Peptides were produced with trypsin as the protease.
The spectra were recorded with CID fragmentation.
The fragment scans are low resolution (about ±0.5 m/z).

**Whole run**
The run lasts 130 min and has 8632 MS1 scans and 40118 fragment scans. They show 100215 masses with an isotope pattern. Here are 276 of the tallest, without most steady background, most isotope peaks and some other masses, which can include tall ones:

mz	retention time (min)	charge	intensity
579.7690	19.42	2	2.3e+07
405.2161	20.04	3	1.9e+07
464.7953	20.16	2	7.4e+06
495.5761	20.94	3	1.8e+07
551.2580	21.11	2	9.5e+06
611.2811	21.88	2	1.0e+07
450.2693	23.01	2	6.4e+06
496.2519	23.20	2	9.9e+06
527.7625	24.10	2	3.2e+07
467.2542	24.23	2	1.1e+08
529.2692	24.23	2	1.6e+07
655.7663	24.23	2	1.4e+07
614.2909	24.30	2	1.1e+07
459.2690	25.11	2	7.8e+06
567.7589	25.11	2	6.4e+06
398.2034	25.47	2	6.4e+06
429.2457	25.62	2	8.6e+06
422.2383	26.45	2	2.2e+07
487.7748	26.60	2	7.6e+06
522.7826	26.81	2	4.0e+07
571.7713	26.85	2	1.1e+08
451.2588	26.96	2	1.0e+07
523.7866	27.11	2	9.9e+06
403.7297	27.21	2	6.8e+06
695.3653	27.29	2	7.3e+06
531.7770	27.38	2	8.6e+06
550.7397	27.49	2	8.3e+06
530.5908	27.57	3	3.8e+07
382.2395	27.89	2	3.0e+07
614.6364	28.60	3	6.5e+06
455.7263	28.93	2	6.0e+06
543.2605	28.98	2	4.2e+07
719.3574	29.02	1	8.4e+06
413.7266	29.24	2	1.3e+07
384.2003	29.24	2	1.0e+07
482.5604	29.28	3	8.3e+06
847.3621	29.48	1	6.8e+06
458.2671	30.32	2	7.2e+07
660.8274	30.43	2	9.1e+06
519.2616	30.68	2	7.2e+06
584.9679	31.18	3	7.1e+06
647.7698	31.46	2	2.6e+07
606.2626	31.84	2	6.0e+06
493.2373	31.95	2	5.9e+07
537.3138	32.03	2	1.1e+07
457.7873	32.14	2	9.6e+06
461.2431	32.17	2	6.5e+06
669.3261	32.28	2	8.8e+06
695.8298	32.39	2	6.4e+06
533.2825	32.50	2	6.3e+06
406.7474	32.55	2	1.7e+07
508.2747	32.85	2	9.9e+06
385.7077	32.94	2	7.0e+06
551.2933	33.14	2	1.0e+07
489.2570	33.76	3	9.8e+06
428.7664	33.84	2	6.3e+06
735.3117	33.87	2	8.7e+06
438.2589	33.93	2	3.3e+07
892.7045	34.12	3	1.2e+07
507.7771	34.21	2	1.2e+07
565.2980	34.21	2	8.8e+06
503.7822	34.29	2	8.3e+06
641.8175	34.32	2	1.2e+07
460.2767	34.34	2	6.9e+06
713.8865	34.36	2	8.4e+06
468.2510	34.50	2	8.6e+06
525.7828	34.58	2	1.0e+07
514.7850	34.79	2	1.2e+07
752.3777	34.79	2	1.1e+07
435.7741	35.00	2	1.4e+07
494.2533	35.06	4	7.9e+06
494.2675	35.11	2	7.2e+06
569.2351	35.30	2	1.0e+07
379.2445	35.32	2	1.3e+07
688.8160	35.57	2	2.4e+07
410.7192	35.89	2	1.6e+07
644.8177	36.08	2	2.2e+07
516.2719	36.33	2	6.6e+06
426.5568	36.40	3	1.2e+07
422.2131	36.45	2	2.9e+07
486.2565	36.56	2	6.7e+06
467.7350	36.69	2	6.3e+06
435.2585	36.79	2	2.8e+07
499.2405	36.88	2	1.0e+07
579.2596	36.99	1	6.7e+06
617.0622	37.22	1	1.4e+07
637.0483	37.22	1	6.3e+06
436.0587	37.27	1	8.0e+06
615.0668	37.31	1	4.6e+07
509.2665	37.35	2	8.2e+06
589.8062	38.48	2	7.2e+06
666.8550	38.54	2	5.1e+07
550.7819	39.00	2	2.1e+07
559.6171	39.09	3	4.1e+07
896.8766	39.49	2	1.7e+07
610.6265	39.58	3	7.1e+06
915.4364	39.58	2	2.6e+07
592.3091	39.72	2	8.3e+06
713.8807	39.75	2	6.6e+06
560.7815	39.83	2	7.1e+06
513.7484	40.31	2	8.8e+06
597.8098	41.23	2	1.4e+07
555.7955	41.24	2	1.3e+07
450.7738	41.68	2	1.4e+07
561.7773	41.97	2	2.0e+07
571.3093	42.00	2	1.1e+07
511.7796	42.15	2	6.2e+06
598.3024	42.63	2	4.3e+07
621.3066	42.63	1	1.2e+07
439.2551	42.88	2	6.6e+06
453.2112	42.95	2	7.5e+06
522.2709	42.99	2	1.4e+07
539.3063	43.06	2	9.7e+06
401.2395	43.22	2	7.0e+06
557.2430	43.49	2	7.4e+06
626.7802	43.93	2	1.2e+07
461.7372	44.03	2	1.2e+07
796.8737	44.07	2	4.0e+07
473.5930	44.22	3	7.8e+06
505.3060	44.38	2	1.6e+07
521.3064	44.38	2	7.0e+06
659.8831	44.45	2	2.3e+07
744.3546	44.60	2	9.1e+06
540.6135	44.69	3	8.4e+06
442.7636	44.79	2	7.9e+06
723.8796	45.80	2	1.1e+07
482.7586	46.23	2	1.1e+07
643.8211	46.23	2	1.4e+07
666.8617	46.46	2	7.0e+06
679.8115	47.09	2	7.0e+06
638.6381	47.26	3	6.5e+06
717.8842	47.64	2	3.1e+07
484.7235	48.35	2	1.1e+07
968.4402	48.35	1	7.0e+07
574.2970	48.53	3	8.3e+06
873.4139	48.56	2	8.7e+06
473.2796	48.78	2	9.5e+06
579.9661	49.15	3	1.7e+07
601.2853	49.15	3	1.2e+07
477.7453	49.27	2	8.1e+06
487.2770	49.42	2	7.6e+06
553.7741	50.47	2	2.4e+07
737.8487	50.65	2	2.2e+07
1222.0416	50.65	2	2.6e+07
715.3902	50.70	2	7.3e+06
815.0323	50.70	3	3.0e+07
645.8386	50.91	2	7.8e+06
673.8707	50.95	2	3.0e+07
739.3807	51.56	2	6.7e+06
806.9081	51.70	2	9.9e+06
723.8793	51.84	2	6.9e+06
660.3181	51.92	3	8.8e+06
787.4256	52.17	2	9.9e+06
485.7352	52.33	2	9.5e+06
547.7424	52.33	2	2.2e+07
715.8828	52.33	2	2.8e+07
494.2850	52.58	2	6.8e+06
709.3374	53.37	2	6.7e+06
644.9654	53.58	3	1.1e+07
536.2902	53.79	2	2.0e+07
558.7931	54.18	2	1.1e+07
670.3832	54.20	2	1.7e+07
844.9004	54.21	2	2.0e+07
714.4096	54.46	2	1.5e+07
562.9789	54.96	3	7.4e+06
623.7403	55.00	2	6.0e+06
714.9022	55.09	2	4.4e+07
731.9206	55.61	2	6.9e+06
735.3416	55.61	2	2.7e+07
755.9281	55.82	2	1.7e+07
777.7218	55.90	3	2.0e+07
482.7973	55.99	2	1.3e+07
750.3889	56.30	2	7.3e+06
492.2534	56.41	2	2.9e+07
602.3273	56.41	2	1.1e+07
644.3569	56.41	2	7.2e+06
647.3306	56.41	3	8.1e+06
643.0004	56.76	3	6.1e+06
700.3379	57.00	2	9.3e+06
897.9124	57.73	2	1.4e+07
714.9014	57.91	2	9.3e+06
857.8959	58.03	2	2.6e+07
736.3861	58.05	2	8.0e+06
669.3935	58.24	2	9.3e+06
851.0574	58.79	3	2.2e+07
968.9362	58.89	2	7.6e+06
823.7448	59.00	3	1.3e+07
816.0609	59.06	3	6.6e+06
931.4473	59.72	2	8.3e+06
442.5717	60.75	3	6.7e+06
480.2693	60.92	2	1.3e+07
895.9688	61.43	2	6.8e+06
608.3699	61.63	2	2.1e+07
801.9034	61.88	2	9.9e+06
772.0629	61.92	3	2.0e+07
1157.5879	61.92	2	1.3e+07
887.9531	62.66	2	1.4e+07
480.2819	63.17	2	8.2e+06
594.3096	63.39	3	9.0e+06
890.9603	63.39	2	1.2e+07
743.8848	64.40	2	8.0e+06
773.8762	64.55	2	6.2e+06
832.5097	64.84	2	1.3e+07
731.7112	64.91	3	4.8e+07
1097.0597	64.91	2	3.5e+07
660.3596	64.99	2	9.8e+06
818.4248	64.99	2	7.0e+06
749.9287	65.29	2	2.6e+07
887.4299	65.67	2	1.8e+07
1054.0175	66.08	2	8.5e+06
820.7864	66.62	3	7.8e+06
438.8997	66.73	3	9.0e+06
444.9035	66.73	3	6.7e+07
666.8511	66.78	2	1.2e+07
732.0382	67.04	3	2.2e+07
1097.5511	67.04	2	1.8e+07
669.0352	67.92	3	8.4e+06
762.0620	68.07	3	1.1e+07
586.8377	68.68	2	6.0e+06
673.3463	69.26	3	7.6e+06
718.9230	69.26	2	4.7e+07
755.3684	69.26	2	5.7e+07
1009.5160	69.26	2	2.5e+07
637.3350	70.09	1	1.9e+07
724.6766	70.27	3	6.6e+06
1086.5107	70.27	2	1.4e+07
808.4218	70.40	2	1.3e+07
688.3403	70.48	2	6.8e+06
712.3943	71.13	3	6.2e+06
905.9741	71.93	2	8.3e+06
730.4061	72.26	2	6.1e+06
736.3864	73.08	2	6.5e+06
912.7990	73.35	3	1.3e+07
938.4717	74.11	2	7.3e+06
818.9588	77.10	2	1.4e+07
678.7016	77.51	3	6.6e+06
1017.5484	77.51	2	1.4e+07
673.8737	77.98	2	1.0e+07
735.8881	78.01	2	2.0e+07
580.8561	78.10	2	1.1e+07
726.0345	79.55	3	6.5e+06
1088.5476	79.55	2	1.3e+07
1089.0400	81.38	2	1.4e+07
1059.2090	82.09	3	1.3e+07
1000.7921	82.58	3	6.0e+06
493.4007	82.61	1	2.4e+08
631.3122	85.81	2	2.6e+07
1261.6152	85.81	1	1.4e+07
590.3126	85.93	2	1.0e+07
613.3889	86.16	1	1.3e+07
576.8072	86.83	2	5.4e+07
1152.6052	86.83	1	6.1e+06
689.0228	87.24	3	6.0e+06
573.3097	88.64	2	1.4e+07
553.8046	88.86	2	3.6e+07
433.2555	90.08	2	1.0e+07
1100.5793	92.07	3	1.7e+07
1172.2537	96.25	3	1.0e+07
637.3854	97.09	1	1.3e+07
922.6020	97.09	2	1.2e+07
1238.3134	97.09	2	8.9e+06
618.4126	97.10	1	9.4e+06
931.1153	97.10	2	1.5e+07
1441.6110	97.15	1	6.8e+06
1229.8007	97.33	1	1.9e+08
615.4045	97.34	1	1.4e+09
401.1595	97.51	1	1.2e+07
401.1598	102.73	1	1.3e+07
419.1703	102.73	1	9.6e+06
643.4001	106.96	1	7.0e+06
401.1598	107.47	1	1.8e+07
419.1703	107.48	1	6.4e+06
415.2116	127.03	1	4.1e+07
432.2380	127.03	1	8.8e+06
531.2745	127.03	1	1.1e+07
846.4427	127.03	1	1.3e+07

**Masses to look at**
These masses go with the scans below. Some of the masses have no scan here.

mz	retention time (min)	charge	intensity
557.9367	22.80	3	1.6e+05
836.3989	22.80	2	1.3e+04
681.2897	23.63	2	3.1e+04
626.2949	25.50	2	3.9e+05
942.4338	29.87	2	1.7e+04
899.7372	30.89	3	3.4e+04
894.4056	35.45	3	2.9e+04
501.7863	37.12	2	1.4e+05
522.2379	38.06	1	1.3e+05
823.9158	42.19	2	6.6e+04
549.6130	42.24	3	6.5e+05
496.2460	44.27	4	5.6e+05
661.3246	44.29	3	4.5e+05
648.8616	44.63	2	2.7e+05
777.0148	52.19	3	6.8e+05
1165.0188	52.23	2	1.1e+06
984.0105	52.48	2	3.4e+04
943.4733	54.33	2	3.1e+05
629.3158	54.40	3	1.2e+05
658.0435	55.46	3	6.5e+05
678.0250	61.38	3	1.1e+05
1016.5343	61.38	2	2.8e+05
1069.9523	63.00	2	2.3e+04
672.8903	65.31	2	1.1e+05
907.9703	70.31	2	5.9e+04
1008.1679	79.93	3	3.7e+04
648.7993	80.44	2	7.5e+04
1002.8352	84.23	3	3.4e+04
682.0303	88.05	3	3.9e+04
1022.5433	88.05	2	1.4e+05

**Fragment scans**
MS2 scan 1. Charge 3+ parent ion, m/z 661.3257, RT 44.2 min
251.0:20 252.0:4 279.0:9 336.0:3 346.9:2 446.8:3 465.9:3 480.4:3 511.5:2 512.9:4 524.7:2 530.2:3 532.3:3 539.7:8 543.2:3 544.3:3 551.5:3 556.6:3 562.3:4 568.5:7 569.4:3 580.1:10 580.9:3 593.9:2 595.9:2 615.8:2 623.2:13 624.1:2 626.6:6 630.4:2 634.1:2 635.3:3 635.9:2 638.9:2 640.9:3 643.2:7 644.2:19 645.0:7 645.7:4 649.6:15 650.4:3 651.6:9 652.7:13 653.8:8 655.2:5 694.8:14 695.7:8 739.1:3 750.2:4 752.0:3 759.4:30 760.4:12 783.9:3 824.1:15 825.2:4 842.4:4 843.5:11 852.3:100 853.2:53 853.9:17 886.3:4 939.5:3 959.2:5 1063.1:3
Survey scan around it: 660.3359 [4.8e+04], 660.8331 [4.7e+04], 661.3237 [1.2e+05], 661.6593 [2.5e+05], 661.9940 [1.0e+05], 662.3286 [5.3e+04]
Peak annotations: 251.0 a2 | 279.0 b2 | 336.0 b3 | 551.5 y9(2+) | 580.1 y10(2+) | 615.8 b11(2+) | 623.2 y16(3+) | 644.2 y11(2+) | 694.8 y12(2+) | 759.4 y13(2+) | 824.1 y14(2+) or b7 | 843.5 y15-H2O(2+) | 852.3 y15(2+)
Top hit: DYGEETEGLHVVQQHIK
Chance of being right: 99%

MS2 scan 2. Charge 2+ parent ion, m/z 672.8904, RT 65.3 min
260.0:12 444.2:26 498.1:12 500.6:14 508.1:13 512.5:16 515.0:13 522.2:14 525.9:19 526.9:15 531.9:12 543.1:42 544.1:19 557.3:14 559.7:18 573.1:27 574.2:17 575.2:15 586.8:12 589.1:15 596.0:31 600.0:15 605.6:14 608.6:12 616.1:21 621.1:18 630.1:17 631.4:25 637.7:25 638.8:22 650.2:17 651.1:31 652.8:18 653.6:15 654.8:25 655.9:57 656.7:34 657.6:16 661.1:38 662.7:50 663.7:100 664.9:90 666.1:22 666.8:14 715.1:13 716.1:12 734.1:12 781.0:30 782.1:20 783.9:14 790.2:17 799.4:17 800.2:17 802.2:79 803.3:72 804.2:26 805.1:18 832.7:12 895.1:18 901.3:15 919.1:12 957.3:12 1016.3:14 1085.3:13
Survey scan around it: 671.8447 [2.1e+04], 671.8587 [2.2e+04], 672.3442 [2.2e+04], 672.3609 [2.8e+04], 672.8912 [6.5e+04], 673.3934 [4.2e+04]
Peak annotations: 260.0 y2 | 444.2 y4 or b4 | 543.1 b5 | 544.1 b5+i | 557.3 y5 | 630.1 b6 | 663.7 precursor-H2O(2+) | 802.2 y8 | 901.3 b9 or y9 | 1085.3 b11
Top hit: ISENVSSALALLK
Chance of being right: 99%

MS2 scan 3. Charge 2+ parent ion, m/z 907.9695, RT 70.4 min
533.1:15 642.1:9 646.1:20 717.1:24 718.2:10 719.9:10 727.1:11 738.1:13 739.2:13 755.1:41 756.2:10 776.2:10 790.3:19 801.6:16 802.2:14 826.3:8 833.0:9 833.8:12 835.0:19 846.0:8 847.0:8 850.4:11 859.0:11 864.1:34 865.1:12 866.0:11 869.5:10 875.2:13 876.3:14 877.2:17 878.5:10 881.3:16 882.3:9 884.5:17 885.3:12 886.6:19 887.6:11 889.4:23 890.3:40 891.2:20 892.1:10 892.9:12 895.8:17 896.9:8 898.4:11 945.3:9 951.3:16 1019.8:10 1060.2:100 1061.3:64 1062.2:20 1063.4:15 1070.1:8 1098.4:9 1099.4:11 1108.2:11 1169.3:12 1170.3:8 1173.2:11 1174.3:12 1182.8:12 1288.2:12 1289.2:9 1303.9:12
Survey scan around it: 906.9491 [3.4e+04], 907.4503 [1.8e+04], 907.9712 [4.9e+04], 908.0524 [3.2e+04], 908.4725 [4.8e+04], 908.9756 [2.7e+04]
Peak annotations: 533.1 y4 | 642.1 b6 | 646.1 y5 | 717.1 y6 | 718.2 y6+i | 738.1 b7-NH3 | 755.1 b7 | 756.2 b7+i | 864.1 y7 | 865.1 y7+i | 945.3 y8-H2O | 951.3 b9 | 1060.2 y9 | 1061.3 y9+i | 1098.4 b10
Top hit: VLGQEDLPVFALQDDR
Chance of being right: 99%

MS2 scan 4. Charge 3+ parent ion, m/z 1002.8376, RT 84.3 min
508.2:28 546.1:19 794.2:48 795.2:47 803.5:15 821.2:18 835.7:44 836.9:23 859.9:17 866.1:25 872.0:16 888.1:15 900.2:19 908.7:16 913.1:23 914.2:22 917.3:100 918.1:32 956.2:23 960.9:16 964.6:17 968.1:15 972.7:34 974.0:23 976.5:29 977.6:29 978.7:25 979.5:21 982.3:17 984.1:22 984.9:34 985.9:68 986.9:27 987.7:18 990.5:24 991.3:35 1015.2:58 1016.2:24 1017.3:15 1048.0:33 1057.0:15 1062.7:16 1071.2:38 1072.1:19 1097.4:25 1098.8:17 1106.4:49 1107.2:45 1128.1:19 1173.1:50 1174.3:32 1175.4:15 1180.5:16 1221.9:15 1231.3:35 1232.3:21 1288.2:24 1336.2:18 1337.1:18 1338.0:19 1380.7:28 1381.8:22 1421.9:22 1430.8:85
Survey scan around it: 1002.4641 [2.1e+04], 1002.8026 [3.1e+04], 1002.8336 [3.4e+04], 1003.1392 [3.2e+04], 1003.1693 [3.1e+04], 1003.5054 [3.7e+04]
Peak annotations: 508.2 y9(2+) | 794.2 b15-H2O(2+) | 803.5 b15(2+) | 835.7 y16(2+) | 859.9 b16(2+) | 888.1 b17(2+) | 900.2 y8-H2O | 913.1 b9 | 917.3 y17(2+) | 991.3 y18(2+) | 1015.2 y9 | 1016.2 y9+i | 1048.0 y19(2+) | 1231.3 y11
Top hit: AMVLQGAEILFYPTAIGSEPQDQGLDSR
Chance of being right: 90%

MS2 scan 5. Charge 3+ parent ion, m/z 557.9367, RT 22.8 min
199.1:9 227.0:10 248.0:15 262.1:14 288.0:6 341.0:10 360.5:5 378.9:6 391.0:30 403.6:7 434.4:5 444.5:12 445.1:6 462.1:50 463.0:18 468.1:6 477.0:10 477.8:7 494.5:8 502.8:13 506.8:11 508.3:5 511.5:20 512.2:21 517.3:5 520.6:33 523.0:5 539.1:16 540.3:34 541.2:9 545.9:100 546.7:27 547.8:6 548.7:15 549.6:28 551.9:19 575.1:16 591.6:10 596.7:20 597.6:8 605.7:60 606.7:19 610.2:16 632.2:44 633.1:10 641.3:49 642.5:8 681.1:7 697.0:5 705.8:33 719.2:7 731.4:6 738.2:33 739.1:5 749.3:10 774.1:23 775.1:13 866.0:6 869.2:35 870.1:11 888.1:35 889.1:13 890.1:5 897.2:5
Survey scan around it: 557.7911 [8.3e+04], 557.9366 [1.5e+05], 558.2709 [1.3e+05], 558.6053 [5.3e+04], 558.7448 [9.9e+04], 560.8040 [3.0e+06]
Peak annotations: 262.1 y2 | 288.0 y5(2+) | 378.9 b3 | 391.0 y3 | 403.6 y8(2+) | 445.1 y4-NH3 | 462.1 y4 | 463.0 y4+i | 477.0 b9(2+) | 502.8 y10-H2O(2+) | 508.3 b4 | 511.5 y10(2+) or b10-H2O(2+) | 520.6 b10(2+) | 540.3 b11-H2O(2+) | 549.6 b11(2+) | 551.9 precursor-H2O(3+) | 575.1 y5 | 596.7 b12-H2O(2+) | 605.7 b12(2+) | 632.2 y6 | 633.1 y6+i | 641.3 b13(2+) | 705.8 b14(2+) | 749.3 b15(2+)
Top hit: IHQEAASESSGLAESR
Chance of being right: 99%

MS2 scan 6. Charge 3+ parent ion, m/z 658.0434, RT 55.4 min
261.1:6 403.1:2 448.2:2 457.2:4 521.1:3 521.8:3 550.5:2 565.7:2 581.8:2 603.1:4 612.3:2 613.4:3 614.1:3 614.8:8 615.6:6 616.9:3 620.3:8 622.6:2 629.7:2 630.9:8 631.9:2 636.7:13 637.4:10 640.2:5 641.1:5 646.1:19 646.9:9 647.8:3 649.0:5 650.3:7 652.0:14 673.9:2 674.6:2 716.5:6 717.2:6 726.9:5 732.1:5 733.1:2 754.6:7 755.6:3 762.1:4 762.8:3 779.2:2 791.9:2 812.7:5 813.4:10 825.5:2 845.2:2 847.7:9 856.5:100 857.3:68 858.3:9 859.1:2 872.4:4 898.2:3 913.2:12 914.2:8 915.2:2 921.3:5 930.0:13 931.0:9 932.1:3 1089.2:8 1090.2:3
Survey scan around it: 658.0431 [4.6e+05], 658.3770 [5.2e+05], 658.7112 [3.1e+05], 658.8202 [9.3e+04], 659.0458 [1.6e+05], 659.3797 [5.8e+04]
Peak annotations: 652.0 precursor-H2O(3+) | 717.2 y7 | 813.4 y16(2+) | 847.7 b16-H2O(2+) or y17-H2O(2+) | 856.5 y17(2+) or b16(2+) | 930.0 y18(2+)
Top hit: IM(ox)STAAQLVKPVTLELGGK
Chance of being right: 99%

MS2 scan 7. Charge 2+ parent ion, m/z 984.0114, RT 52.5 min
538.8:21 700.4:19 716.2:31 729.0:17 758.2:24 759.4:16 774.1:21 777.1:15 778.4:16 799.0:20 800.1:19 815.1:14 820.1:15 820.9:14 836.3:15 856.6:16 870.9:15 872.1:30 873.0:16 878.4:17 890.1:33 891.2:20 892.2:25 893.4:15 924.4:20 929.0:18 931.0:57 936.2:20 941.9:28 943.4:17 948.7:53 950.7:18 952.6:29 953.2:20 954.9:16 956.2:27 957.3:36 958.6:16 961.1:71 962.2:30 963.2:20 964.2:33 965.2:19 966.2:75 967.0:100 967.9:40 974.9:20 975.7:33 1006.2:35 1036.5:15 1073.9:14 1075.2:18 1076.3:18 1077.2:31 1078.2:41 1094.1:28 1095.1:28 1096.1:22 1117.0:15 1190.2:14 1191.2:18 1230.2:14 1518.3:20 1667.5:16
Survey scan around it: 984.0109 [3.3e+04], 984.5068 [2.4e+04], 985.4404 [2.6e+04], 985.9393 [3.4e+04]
Peak annotations: -
Top hit: no peptide assigned

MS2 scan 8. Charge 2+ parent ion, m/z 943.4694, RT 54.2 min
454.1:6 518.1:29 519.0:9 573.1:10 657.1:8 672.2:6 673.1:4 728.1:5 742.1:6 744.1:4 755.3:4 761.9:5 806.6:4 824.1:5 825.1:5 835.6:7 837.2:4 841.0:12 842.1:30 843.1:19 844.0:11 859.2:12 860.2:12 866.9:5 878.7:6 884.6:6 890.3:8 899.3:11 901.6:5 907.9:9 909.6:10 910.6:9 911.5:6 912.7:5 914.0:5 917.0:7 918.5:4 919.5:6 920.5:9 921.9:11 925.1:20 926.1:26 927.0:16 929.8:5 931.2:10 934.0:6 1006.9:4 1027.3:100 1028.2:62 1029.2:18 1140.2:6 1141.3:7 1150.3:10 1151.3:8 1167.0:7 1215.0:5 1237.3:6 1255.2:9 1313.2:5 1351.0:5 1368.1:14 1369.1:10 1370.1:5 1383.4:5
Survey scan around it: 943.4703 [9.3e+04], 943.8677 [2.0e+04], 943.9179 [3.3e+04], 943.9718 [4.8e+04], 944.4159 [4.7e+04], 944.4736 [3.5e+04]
Peak annotations: 573.1 y5 | 672.2 y6 | 728.1 b7-H2O | 842.1 b8-NH3 | 843.1 b8-NH3+i | 859.2 b8 | 1027.3 y9 | 1028.2 y9+i | 1255.2 y11
Top hit: VSANMQDIPEEVGQIQK
Chance of being right: 90%

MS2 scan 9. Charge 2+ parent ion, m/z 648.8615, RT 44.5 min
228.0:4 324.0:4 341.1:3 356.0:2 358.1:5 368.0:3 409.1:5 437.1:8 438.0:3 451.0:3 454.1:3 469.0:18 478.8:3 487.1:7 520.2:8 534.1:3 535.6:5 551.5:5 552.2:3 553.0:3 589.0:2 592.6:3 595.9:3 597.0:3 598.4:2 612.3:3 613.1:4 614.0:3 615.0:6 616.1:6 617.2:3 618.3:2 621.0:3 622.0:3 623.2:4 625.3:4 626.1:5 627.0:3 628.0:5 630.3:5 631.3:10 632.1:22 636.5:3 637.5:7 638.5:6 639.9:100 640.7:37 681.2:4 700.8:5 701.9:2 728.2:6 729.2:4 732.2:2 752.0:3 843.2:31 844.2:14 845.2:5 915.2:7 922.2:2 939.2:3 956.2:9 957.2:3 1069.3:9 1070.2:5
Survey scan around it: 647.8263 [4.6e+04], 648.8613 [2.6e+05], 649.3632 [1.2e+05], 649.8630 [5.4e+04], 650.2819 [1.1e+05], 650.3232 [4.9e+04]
Peak annotations: 228.0 b2 | 324.0 b3-NH3 | 358.1 y3 | 437.1 b4-NH3 | 438.0 b4-NH3+i | 454.1 b4 | 469.0 y4-H2O | 487.1 y4 | 597.0 y5-H2O | 615.0 y5 | 639.9 precursor-H2O(2+) | 728.2 y6 | 729.2 y6+i | 843.2 y7 | 844.2 y7+i | 922.2 b8-NH3 | 956.2 y8 | 957.2 y8+i | 1069.3 y9 | 1070.2 y9+i
Top hit: QVLIDLQENPK
Chance of being right: 99%

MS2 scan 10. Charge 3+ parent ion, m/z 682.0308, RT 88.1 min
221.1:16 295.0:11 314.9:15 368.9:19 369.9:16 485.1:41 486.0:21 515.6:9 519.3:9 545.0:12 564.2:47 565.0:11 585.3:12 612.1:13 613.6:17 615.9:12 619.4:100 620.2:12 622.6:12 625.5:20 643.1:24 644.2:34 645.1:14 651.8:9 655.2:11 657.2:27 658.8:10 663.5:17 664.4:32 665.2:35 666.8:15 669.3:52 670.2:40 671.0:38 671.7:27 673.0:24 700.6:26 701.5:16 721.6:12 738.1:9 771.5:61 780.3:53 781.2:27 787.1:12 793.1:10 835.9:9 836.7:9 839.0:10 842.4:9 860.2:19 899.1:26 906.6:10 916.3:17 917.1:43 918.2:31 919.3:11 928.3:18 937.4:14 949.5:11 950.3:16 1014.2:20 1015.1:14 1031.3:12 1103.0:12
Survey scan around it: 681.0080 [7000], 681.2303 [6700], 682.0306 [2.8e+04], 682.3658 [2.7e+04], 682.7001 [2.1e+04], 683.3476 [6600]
Peak annotations: 485.1 b4 | 515.6 y10(2+) | 564.2 b10(2+) | 644.2 y6 | 645.1 y6+i | 700.6 b13(2+) | 780.3 y15(2+) | 842.4 b16(2+) | 860.2 y8 | 917.1 y9 | 918.2 y9+i | 937.4 y17(2+) | 949.5 b18(2+)
Top hit: GLWQPFTALLGDTPSVDVK
Chance of being right: 90%

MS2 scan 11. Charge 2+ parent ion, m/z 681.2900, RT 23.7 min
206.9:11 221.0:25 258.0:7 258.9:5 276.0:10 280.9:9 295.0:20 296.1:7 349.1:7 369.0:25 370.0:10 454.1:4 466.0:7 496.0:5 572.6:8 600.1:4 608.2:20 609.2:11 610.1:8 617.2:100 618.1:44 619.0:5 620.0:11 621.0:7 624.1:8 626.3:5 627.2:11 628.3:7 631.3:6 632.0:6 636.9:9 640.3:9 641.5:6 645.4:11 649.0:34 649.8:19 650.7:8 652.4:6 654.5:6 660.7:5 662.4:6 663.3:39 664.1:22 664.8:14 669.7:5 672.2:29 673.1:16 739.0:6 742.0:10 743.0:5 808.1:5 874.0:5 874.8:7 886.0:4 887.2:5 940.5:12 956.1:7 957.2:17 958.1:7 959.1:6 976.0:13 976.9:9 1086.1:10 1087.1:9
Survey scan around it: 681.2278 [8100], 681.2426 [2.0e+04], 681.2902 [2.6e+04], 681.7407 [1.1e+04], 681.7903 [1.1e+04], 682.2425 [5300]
Peak annotations: 258.0 b2-H2O | 276.0 b2 | 349.1 y3 | 608.2 b10(2+) or y10-H2O(2+) | 617.2 y10(2+) | 672.2 precursor-H2O(2+) | 957.2 y8 | 958.1 y8+i | 1086.1 y9
Top hit: KM(ox)EDDFC(cam)ATTK
Chance of being right: 95%

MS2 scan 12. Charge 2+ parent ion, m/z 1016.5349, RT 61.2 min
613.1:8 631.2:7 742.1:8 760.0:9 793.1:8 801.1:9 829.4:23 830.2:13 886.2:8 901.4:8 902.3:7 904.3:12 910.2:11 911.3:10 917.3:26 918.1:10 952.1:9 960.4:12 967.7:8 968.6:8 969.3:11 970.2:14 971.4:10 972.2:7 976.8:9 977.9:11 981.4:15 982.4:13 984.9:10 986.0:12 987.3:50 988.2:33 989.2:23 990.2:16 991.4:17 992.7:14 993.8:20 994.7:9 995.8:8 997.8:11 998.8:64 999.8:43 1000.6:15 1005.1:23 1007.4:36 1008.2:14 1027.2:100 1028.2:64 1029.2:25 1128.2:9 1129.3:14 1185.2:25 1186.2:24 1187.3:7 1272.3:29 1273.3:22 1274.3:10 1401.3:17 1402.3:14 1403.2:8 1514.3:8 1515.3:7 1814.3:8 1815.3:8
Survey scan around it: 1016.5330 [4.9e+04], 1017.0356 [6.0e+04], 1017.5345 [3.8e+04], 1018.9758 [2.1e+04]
Peak annotations: 613.1 b6-H2O | 631.2 b6 | 742.1 b7-H2O | 760.0 b7 | 801.1 y7 | 886.2 b9-H2O | 904.3 b9 | 910.2 y17(2+) | 987.3 b10-H2O | 988.2 b10-H2O+i | 1005.1 b10 | 1007.4 precursor-H2O(2+) | 1027.2 y9 | 1028.2 y9+i | 1128.2 y10 | 1185.2 y11 | 1186.2 y11+i | 1272.3 y12 | 1273.3 y12+i | 1401.3 y13 | 1402.3 y13+i | 1514.3 y14 | 1515.3 y14+i
Top hit: IVGTFLESGTPEENNLIAK
Chance of being right: 99%

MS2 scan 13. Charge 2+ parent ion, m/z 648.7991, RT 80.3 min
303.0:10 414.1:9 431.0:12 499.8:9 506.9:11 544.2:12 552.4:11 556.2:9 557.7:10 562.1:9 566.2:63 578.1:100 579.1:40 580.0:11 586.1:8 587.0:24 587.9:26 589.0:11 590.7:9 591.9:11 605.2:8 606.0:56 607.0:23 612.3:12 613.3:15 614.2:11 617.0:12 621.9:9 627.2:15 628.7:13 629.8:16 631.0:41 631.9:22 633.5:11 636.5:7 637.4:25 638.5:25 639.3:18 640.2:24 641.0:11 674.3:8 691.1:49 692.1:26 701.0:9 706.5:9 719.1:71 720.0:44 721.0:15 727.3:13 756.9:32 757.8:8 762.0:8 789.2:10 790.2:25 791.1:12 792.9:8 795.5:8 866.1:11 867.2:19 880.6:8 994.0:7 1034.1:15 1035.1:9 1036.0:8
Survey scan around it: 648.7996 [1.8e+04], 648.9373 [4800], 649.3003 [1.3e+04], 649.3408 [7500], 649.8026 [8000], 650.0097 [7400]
Peak annotations: 303.0 y2 | 431.0 y3 | 506.9 b4 | 566.2 b9(2+) | 578.1 y4 | 579.1 y4+i | 606.0 b5 | 607.0 b5+i | 691.1 y5 | 692.1 y5+i | 719.1 b6 | 790.2 y6 | 791.1 y6+i | 866.1 b7 | 1034.1 y8 | 1035.1 y8+i
Top hit: DFDEVLFQHF
Chance of being right: 99%

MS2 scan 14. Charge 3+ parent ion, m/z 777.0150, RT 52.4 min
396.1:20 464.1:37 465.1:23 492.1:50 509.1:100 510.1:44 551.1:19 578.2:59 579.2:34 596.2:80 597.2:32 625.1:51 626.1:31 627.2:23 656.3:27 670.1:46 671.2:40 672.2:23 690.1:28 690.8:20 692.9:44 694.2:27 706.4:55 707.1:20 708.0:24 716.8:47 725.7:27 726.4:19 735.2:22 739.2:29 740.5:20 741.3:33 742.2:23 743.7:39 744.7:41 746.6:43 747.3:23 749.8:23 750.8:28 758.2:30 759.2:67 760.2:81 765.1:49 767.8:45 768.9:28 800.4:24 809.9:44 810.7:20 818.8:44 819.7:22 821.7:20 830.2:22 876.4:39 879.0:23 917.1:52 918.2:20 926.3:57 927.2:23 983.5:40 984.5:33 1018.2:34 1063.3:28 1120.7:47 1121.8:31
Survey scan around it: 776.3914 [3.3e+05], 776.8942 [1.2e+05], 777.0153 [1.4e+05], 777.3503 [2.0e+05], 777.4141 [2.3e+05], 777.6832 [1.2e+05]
Peak annotations: 578.2 y5 | 596.2 b10(2+) | 725.7 b13(2+) | 818.8 b15(2+) | 876.4 b16(2+) | 926.3 b17(2+) | 983.5 b18(2+) | 1120.7 b20(2+)
Top hit: WLATDKEPYSTSASVDVDC(cam)NA
Chance of being right: 99%

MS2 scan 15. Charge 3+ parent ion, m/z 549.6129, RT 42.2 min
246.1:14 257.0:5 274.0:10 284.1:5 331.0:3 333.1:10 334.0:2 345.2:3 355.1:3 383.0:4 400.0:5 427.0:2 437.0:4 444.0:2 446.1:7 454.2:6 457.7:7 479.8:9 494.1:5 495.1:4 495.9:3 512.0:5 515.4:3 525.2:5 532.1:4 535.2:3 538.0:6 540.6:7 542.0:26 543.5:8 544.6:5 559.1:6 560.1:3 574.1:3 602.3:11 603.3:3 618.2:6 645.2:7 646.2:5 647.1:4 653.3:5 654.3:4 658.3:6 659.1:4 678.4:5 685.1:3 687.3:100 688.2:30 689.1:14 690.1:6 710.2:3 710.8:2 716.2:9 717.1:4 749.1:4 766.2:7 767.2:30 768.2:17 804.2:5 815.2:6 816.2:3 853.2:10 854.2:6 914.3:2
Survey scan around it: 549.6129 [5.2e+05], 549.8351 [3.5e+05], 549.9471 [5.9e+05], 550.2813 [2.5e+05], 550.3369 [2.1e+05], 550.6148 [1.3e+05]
Peak annotations: 246.1 y4(2+) or a2 | 274.0 b2 | 331.0 b3 | 444.0 b4 | 479.8 b9(2+) | 543.5 precursor-H2O(3+) | 559.1 b5 | 560.1 b5+i | 602.3 y11(2+) | 658.3 b6 | 687.3 y13(2+) | 767.2 y14(2+) | 804.2 y7
Top hit: LC(cam)GIDVGKDPTALC(cam)K
Chance of being right: 99%

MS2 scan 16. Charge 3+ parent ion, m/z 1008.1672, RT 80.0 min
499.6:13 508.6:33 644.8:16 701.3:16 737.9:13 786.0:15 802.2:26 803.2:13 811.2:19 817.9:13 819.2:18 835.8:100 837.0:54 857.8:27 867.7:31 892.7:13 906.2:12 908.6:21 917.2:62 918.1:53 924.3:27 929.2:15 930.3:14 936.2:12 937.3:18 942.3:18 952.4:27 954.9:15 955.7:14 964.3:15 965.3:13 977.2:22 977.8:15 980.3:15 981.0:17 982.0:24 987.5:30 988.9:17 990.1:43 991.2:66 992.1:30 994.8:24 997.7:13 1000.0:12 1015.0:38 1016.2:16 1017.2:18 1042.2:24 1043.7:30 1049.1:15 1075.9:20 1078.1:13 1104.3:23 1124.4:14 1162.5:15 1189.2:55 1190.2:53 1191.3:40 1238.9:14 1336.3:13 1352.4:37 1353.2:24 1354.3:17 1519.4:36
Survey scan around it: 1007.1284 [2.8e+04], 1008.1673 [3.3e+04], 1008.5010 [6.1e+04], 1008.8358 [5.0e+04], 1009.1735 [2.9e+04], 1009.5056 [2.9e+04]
Compared with scan 4, this peptide measures about 15.99 Da heavier. Shared peaks include that scan's y9, y16(2+), y17(2+) and y18(2+). Shifted by that mass, divided by the ion's charge: scan 4's b9 to 929.2, b15(2+) to 811.2, b16(2+) to 867.7.
Peak annotations: 644.8 y12(2+) | 701.3 y13(2+) | 802.2 b15-H2O(2+) | 811.2 b15(2+) | 835.8 y16(2+) | 867.7 b16(2+) | 917.2 y17(2+) | 929.2 b9 | 991.2 y18(2+) | 1015.0 y9 | 1016.2 y9+i | 1042.2 b10 | 1043.7 b20-H2O(2+) | 1189.2 b11 | 1352.4 b12 | 1353.2 b12+i
Top hit: AM(ox)VLQGAEILFYPTAIGSEPQDQGLDSR
Chance of being right: 90%

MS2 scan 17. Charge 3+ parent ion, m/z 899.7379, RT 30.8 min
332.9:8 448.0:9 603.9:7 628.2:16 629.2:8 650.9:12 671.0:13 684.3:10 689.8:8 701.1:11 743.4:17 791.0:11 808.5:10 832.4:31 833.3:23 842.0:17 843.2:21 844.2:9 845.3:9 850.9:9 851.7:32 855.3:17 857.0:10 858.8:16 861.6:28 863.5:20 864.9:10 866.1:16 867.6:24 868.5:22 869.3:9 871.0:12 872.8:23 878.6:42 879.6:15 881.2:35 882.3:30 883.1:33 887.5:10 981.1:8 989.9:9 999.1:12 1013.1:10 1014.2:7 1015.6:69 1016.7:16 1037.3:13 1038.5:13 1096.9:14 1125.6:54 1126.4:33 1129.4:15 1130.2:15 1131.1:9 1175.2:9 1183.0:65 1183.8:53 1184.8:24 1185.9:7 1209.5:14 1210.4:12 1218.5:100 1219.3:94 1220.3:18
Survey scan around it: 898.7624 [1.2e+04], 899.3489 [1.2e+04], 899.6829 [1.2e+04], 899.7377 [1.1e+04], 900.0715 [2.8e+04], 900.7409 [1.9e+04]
Peak annotations: 332.9 b3 | 448.0 b4 or y13(3+) | 743.4 y15(2+) | 851.7 y17(2+) | 1015.6 y20(2+) | 1096.9 y21(2+) | 1125.6 y22(2+) | 1183.0 y23(2+) | 1218.5 y24(2+)
Top hit: NM(ox)ADGYSQISESGSPDKAPASEQPSK
Chance of being right: 90%

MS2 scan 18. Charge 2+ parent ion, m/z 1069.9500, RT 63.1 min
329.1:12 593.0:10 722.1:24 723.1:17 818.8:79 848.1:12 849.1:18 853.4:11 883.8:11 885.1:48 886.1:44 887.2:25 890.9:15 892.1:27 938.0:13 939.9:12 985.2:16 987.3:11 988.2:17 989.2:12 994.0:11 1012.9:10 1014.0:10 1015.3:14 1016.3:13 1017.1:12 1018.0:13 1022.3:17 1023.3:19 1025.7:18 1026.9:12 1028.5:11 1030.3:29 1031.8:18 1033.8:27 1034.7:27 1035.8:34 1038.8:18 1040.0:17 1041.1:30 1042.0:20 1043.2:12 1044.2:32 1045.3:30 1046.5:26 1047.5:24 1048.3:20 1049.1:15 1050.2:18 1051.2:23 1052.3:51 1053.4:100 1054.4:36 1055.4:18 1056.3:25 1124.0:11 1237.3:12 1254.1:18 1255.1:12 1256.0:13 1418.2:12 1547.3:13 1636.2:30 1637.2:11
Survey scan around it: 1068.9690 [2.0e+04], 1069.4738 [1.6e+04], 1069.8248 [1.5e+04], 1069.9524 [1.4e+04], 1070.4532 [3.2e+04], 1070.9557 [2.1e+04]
Peak annotations: 722.1 y6 | 885.1 y7 | 938.0 b8-NH3 | 1012.9 y17(2+) | 1237.3 b11-NH3
Top hit: NC(cam)LSDYDSEAVYFDEGVR
Chance of being right: 90%

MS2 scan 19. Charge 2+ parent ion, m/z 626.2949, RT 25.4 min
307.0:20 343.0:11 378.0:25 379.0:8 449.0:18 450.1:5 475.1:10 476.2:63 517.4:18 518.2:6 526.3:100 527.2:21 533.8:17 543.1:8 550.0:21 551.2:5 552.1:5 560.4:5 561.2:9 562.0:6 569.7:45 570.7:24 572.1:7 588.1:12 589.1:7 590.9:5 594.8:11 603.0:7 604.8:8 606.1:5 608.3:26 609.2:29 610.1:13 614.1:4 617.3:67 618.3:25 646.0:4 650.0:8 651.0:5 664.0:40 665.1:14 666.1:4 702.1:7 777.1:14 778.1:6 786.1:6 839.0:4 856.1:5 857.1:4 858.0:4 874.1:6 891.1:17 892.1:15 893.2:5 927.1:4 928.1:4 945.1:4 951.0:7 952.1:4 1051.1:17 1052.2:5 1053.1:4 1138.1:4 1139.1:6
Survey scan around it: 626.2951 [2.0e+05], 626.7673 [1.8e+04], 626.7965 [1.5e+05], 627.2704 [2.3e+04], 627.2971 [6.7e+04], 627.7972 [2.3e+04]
Peak annotations: 307.0 y2 | 343.0 b3-H2O | 378.0 y3 | 379.0 y3+i | 449.0 y4 | 450.1 y4+i | 475.1 b4 | 526.3 y9(2+) | 550.0 y5 | 551.2 y5+i | 569.7 y10(2+) | 588.1 b5 | 617.3 precursor-H2O(2+) | 646.0 y6-H2O | 664.0 y6 | 665.1 y6+i | 702.1 b6 | 777.1 y7 | 778.1 y7+i | 786.1 b7-NH3 | 856.1 b8-H2O | 891.1 y8 | 927.1 b9-H2O | 928.1 b9-NH3 | 945.1 b9 | 1051.1 y9 | 1052.2 y9+i
Top hit: ISC(cam)NLNTAAC(cam)K
Chance of being right: 99%

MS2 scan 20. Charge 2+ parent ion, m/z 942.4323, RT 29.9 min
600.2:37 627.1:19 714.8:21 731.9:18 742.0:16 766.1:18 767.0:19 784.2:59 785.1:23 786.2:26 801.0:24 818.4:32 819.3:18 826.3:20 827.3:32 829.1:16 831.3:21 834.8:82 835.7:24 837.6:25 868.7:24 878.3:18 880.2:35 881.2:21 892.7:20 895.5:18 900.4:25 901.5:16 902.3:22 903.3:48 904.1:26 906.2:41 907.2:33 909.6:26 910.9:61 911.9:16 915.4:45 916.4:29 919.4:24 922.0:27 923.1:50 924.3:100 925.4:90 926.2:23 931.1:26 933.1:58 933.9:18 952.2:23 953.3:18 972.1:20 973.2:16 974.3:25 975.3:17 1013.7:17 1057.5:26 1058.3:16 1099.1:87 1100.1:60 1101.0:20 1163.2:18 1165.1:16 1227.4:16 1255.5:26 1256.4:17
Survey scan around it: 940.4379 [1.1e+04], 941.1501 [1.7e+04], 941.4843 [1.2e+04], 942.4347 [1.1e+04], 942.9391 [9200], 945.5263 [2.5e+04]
Peak annotations: -
Top hit: unknown

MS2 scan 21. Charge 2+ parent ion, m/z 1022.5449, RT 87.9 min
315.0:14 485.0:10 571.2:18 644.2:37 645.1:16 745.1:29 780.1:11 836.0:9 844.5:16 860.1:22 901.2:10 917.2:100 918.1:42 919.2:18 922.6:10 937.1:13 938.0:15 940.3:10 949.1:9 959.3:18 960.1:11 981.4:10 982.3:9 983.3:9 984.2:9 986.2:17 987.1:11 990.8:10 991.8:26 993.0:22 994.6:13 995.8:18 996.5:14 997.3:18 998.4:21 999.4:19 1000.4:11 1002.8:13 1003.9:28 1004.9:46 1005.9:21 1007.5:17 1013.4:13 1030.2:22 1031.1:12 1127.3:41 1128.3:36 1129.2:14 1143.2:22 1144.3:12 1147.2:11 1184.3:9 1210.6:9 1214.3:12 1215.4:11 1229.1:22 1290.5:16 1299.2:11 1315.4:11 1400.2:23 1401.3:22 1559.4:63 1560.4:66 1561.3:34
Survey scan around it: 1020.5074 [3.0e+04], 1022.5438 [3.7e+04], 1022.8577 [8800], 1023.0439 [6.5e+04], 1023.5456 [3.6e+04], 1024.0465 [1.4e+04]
The same neutral mass as scan 10, at another charge and at about the same time. The peaks in common include scan 10's b4, y6, y8, y9 and y15(2+).
Peak annotations: 485.0 b4 | 644.2 y6 | 645.1 y6+i | 745.1 y7 | 780.1 y15(2+) | 844.5 y16(2+) | 860.1 y8 | 901.2 b8 | 917.2 y9 | 918.1 y9+i | 997.3 b9-NH3 | 1013.4 precursor-H2O(2+) | 1030.2 y10 | 1031.1 y10+i | 1127.3 b10 | 1128.3 b10+i | 1143.2 y11 | 1144.3 y11+i | 1184.3 b11 | 1214.3 y12 | 1215.4 y12+i | 1299.2 b12 | 1315.4 y13 | 1559.4 y15 | 1560.4 y15+i
Top hit: GLWQPFTALLGDTPSVDVK
Chance of being right: 99%

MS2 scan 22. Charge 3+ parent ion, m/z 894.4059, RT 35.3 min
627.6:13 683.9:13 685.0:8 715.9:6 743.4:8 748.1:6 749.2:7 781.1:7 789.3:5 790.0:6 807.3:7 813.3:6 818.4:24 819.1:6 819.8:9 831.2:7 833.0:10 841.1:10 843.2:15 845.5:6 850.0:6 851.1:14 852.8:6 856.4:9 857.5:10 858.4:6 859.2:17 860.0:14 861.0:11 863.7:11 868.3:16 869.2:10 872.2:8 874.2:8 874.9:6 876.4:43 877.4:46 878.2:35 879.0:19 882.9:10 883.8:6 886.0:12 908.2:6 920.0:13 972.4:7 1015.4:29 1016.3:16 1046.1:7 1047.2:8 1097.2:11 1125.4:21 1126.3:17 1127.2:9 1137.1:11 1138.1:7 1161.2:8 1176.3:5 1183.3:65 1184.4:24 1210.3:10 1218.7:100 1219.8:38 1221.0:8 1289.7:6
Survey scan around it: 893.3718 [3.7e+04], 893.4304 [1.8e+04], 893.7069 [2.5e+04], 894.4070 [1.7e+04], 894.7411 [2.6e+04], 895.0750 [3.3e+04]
Against scan 17, this peptide measures about 16.00 Da lighter. The peaks in common include that scan's y15(2+), y20(2+), y21(2+), y22(2+), y23(2+) and y24(2+).
Peak annotations: 743.4 y15(2+) | 908.2 y18(2+) | 920.0 b18(2+) | 1015.4 y20(2+) | 1097.2 y21(2+) | 1125.4 y22(2+) | 1176.3 b23(2+) | 1183.3 y23(2+) | 1218.7 y24(2+)
Top hit: NMADGYSQISESGSPDKAPASEQPSK
Chance of being right: 99%

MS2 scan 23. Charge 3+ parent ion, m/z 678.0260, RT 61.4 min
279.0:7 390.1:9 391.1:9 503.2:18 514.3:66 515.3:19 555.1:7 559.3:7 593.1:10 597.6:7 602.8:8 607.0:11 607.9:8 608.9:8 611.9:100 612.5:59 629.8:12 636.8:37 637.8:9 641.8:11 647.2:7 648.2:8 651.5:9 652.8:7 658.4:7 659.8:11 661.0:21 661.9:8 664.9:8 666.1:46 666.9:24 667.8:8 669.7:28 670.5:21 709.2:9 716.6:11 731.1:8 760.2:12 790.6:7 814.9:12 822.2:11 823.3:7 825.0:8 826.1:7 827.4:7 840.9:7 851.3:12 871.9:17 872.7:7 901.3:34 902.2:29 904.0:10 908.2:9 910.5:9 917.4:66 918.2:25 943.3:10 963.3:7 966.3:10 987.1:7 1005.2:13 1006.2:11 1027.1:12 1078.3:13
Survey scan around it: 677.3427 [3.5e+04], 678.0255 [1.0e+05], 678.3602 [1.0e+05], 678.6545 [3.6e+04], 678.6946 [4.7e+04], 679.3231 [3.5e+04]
The same neutral mass as scan 12, at another charge and at about the same time. Recurring here: that scan's b7, b10, y9 and y17(2+).
Peak annotations: 503.2 b10(2+) | 514.3 y9(2+) | 593.1 y11(2+) | 607.0 b12-H2O(2+) | 636.8 y12(2+) | 760.2 b7 | 851.3 b16(2+) | 901.3 y17-H2O(2+) | 908.2 b17(2+) | 910.5 y17(2+) | 943.3 b18(2+) | 1005.2 b10 | 1027.1 y9
Top hit: IVGTFLESGTPEENNLIAK
Chance of being right: 60%

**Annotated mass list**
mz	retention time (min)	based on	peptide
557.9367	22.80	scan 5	IHQEAASESSGLAESR
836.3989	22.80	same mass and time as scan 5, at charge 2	IHQEAASESSGLAESR
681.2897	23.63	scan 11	KM(ox)EDDFC(cam)ATTK
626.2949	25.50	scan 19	ISC(cam)NLNTAAC(cam)K
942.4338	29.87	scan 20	no label
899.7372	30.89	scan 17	NM(ox)ADGYSQISESGSPDKAPASEQPSK
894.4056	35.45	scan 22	NMADGYSQISESGSPDKAPASEQPSK
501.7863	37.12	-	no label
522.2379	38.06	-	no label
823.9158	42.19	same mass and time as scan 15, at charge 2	LC(cam)GIDVGKDPTALC(cam)K
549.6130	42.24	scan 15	LC(cam)GIDVGKDPTALC(cam)K
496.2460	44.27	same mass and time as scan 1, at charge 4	DYGEETEGLHVVQQHIK
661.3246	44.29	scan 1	DYGEETEGLHVVQQHIK
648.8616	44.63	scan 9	QVLIDLQENPK
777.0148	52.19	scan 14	WLATDKEPYSTSASVDVDC(cam)NA
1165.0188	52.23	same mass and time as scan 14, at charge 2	WLATDKEPYSTSASVDVDC(cam)NA
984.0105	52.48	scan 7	no label
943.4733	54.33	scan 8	VSANMQDIPEEVGQIQK
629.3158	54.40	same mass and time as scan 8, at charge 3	VSANMQDIPEEVGQIQK
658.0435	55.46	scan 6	IM(ox)STAAQLVKPVTLELGGK
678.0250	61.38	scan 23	IVGTFLESGTPEENNLIAK (uncertain)
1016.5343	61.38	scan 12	IVGTFLESGTPEENNLIAK
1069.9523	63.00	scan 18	NC(cam)LSDYDSEAVYFDEGVR
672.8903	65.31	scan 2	ISENVSSALALLK
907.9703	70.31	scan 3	VLGQEDLPVFALQDDR
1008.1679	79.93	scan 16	AM(ox)VLQGAEILFYPTAIGSEPQDQGLDSR
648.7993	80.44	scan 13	DFDEVLFQHF
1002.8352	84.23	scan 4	AMVLQGAEILFYPTAIGSEPQDQGLDSR
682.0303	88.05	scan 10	GLWQPFTALLGDTPSVDVK
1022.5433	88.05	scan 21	GLWQPFTALLGDTPSVDVK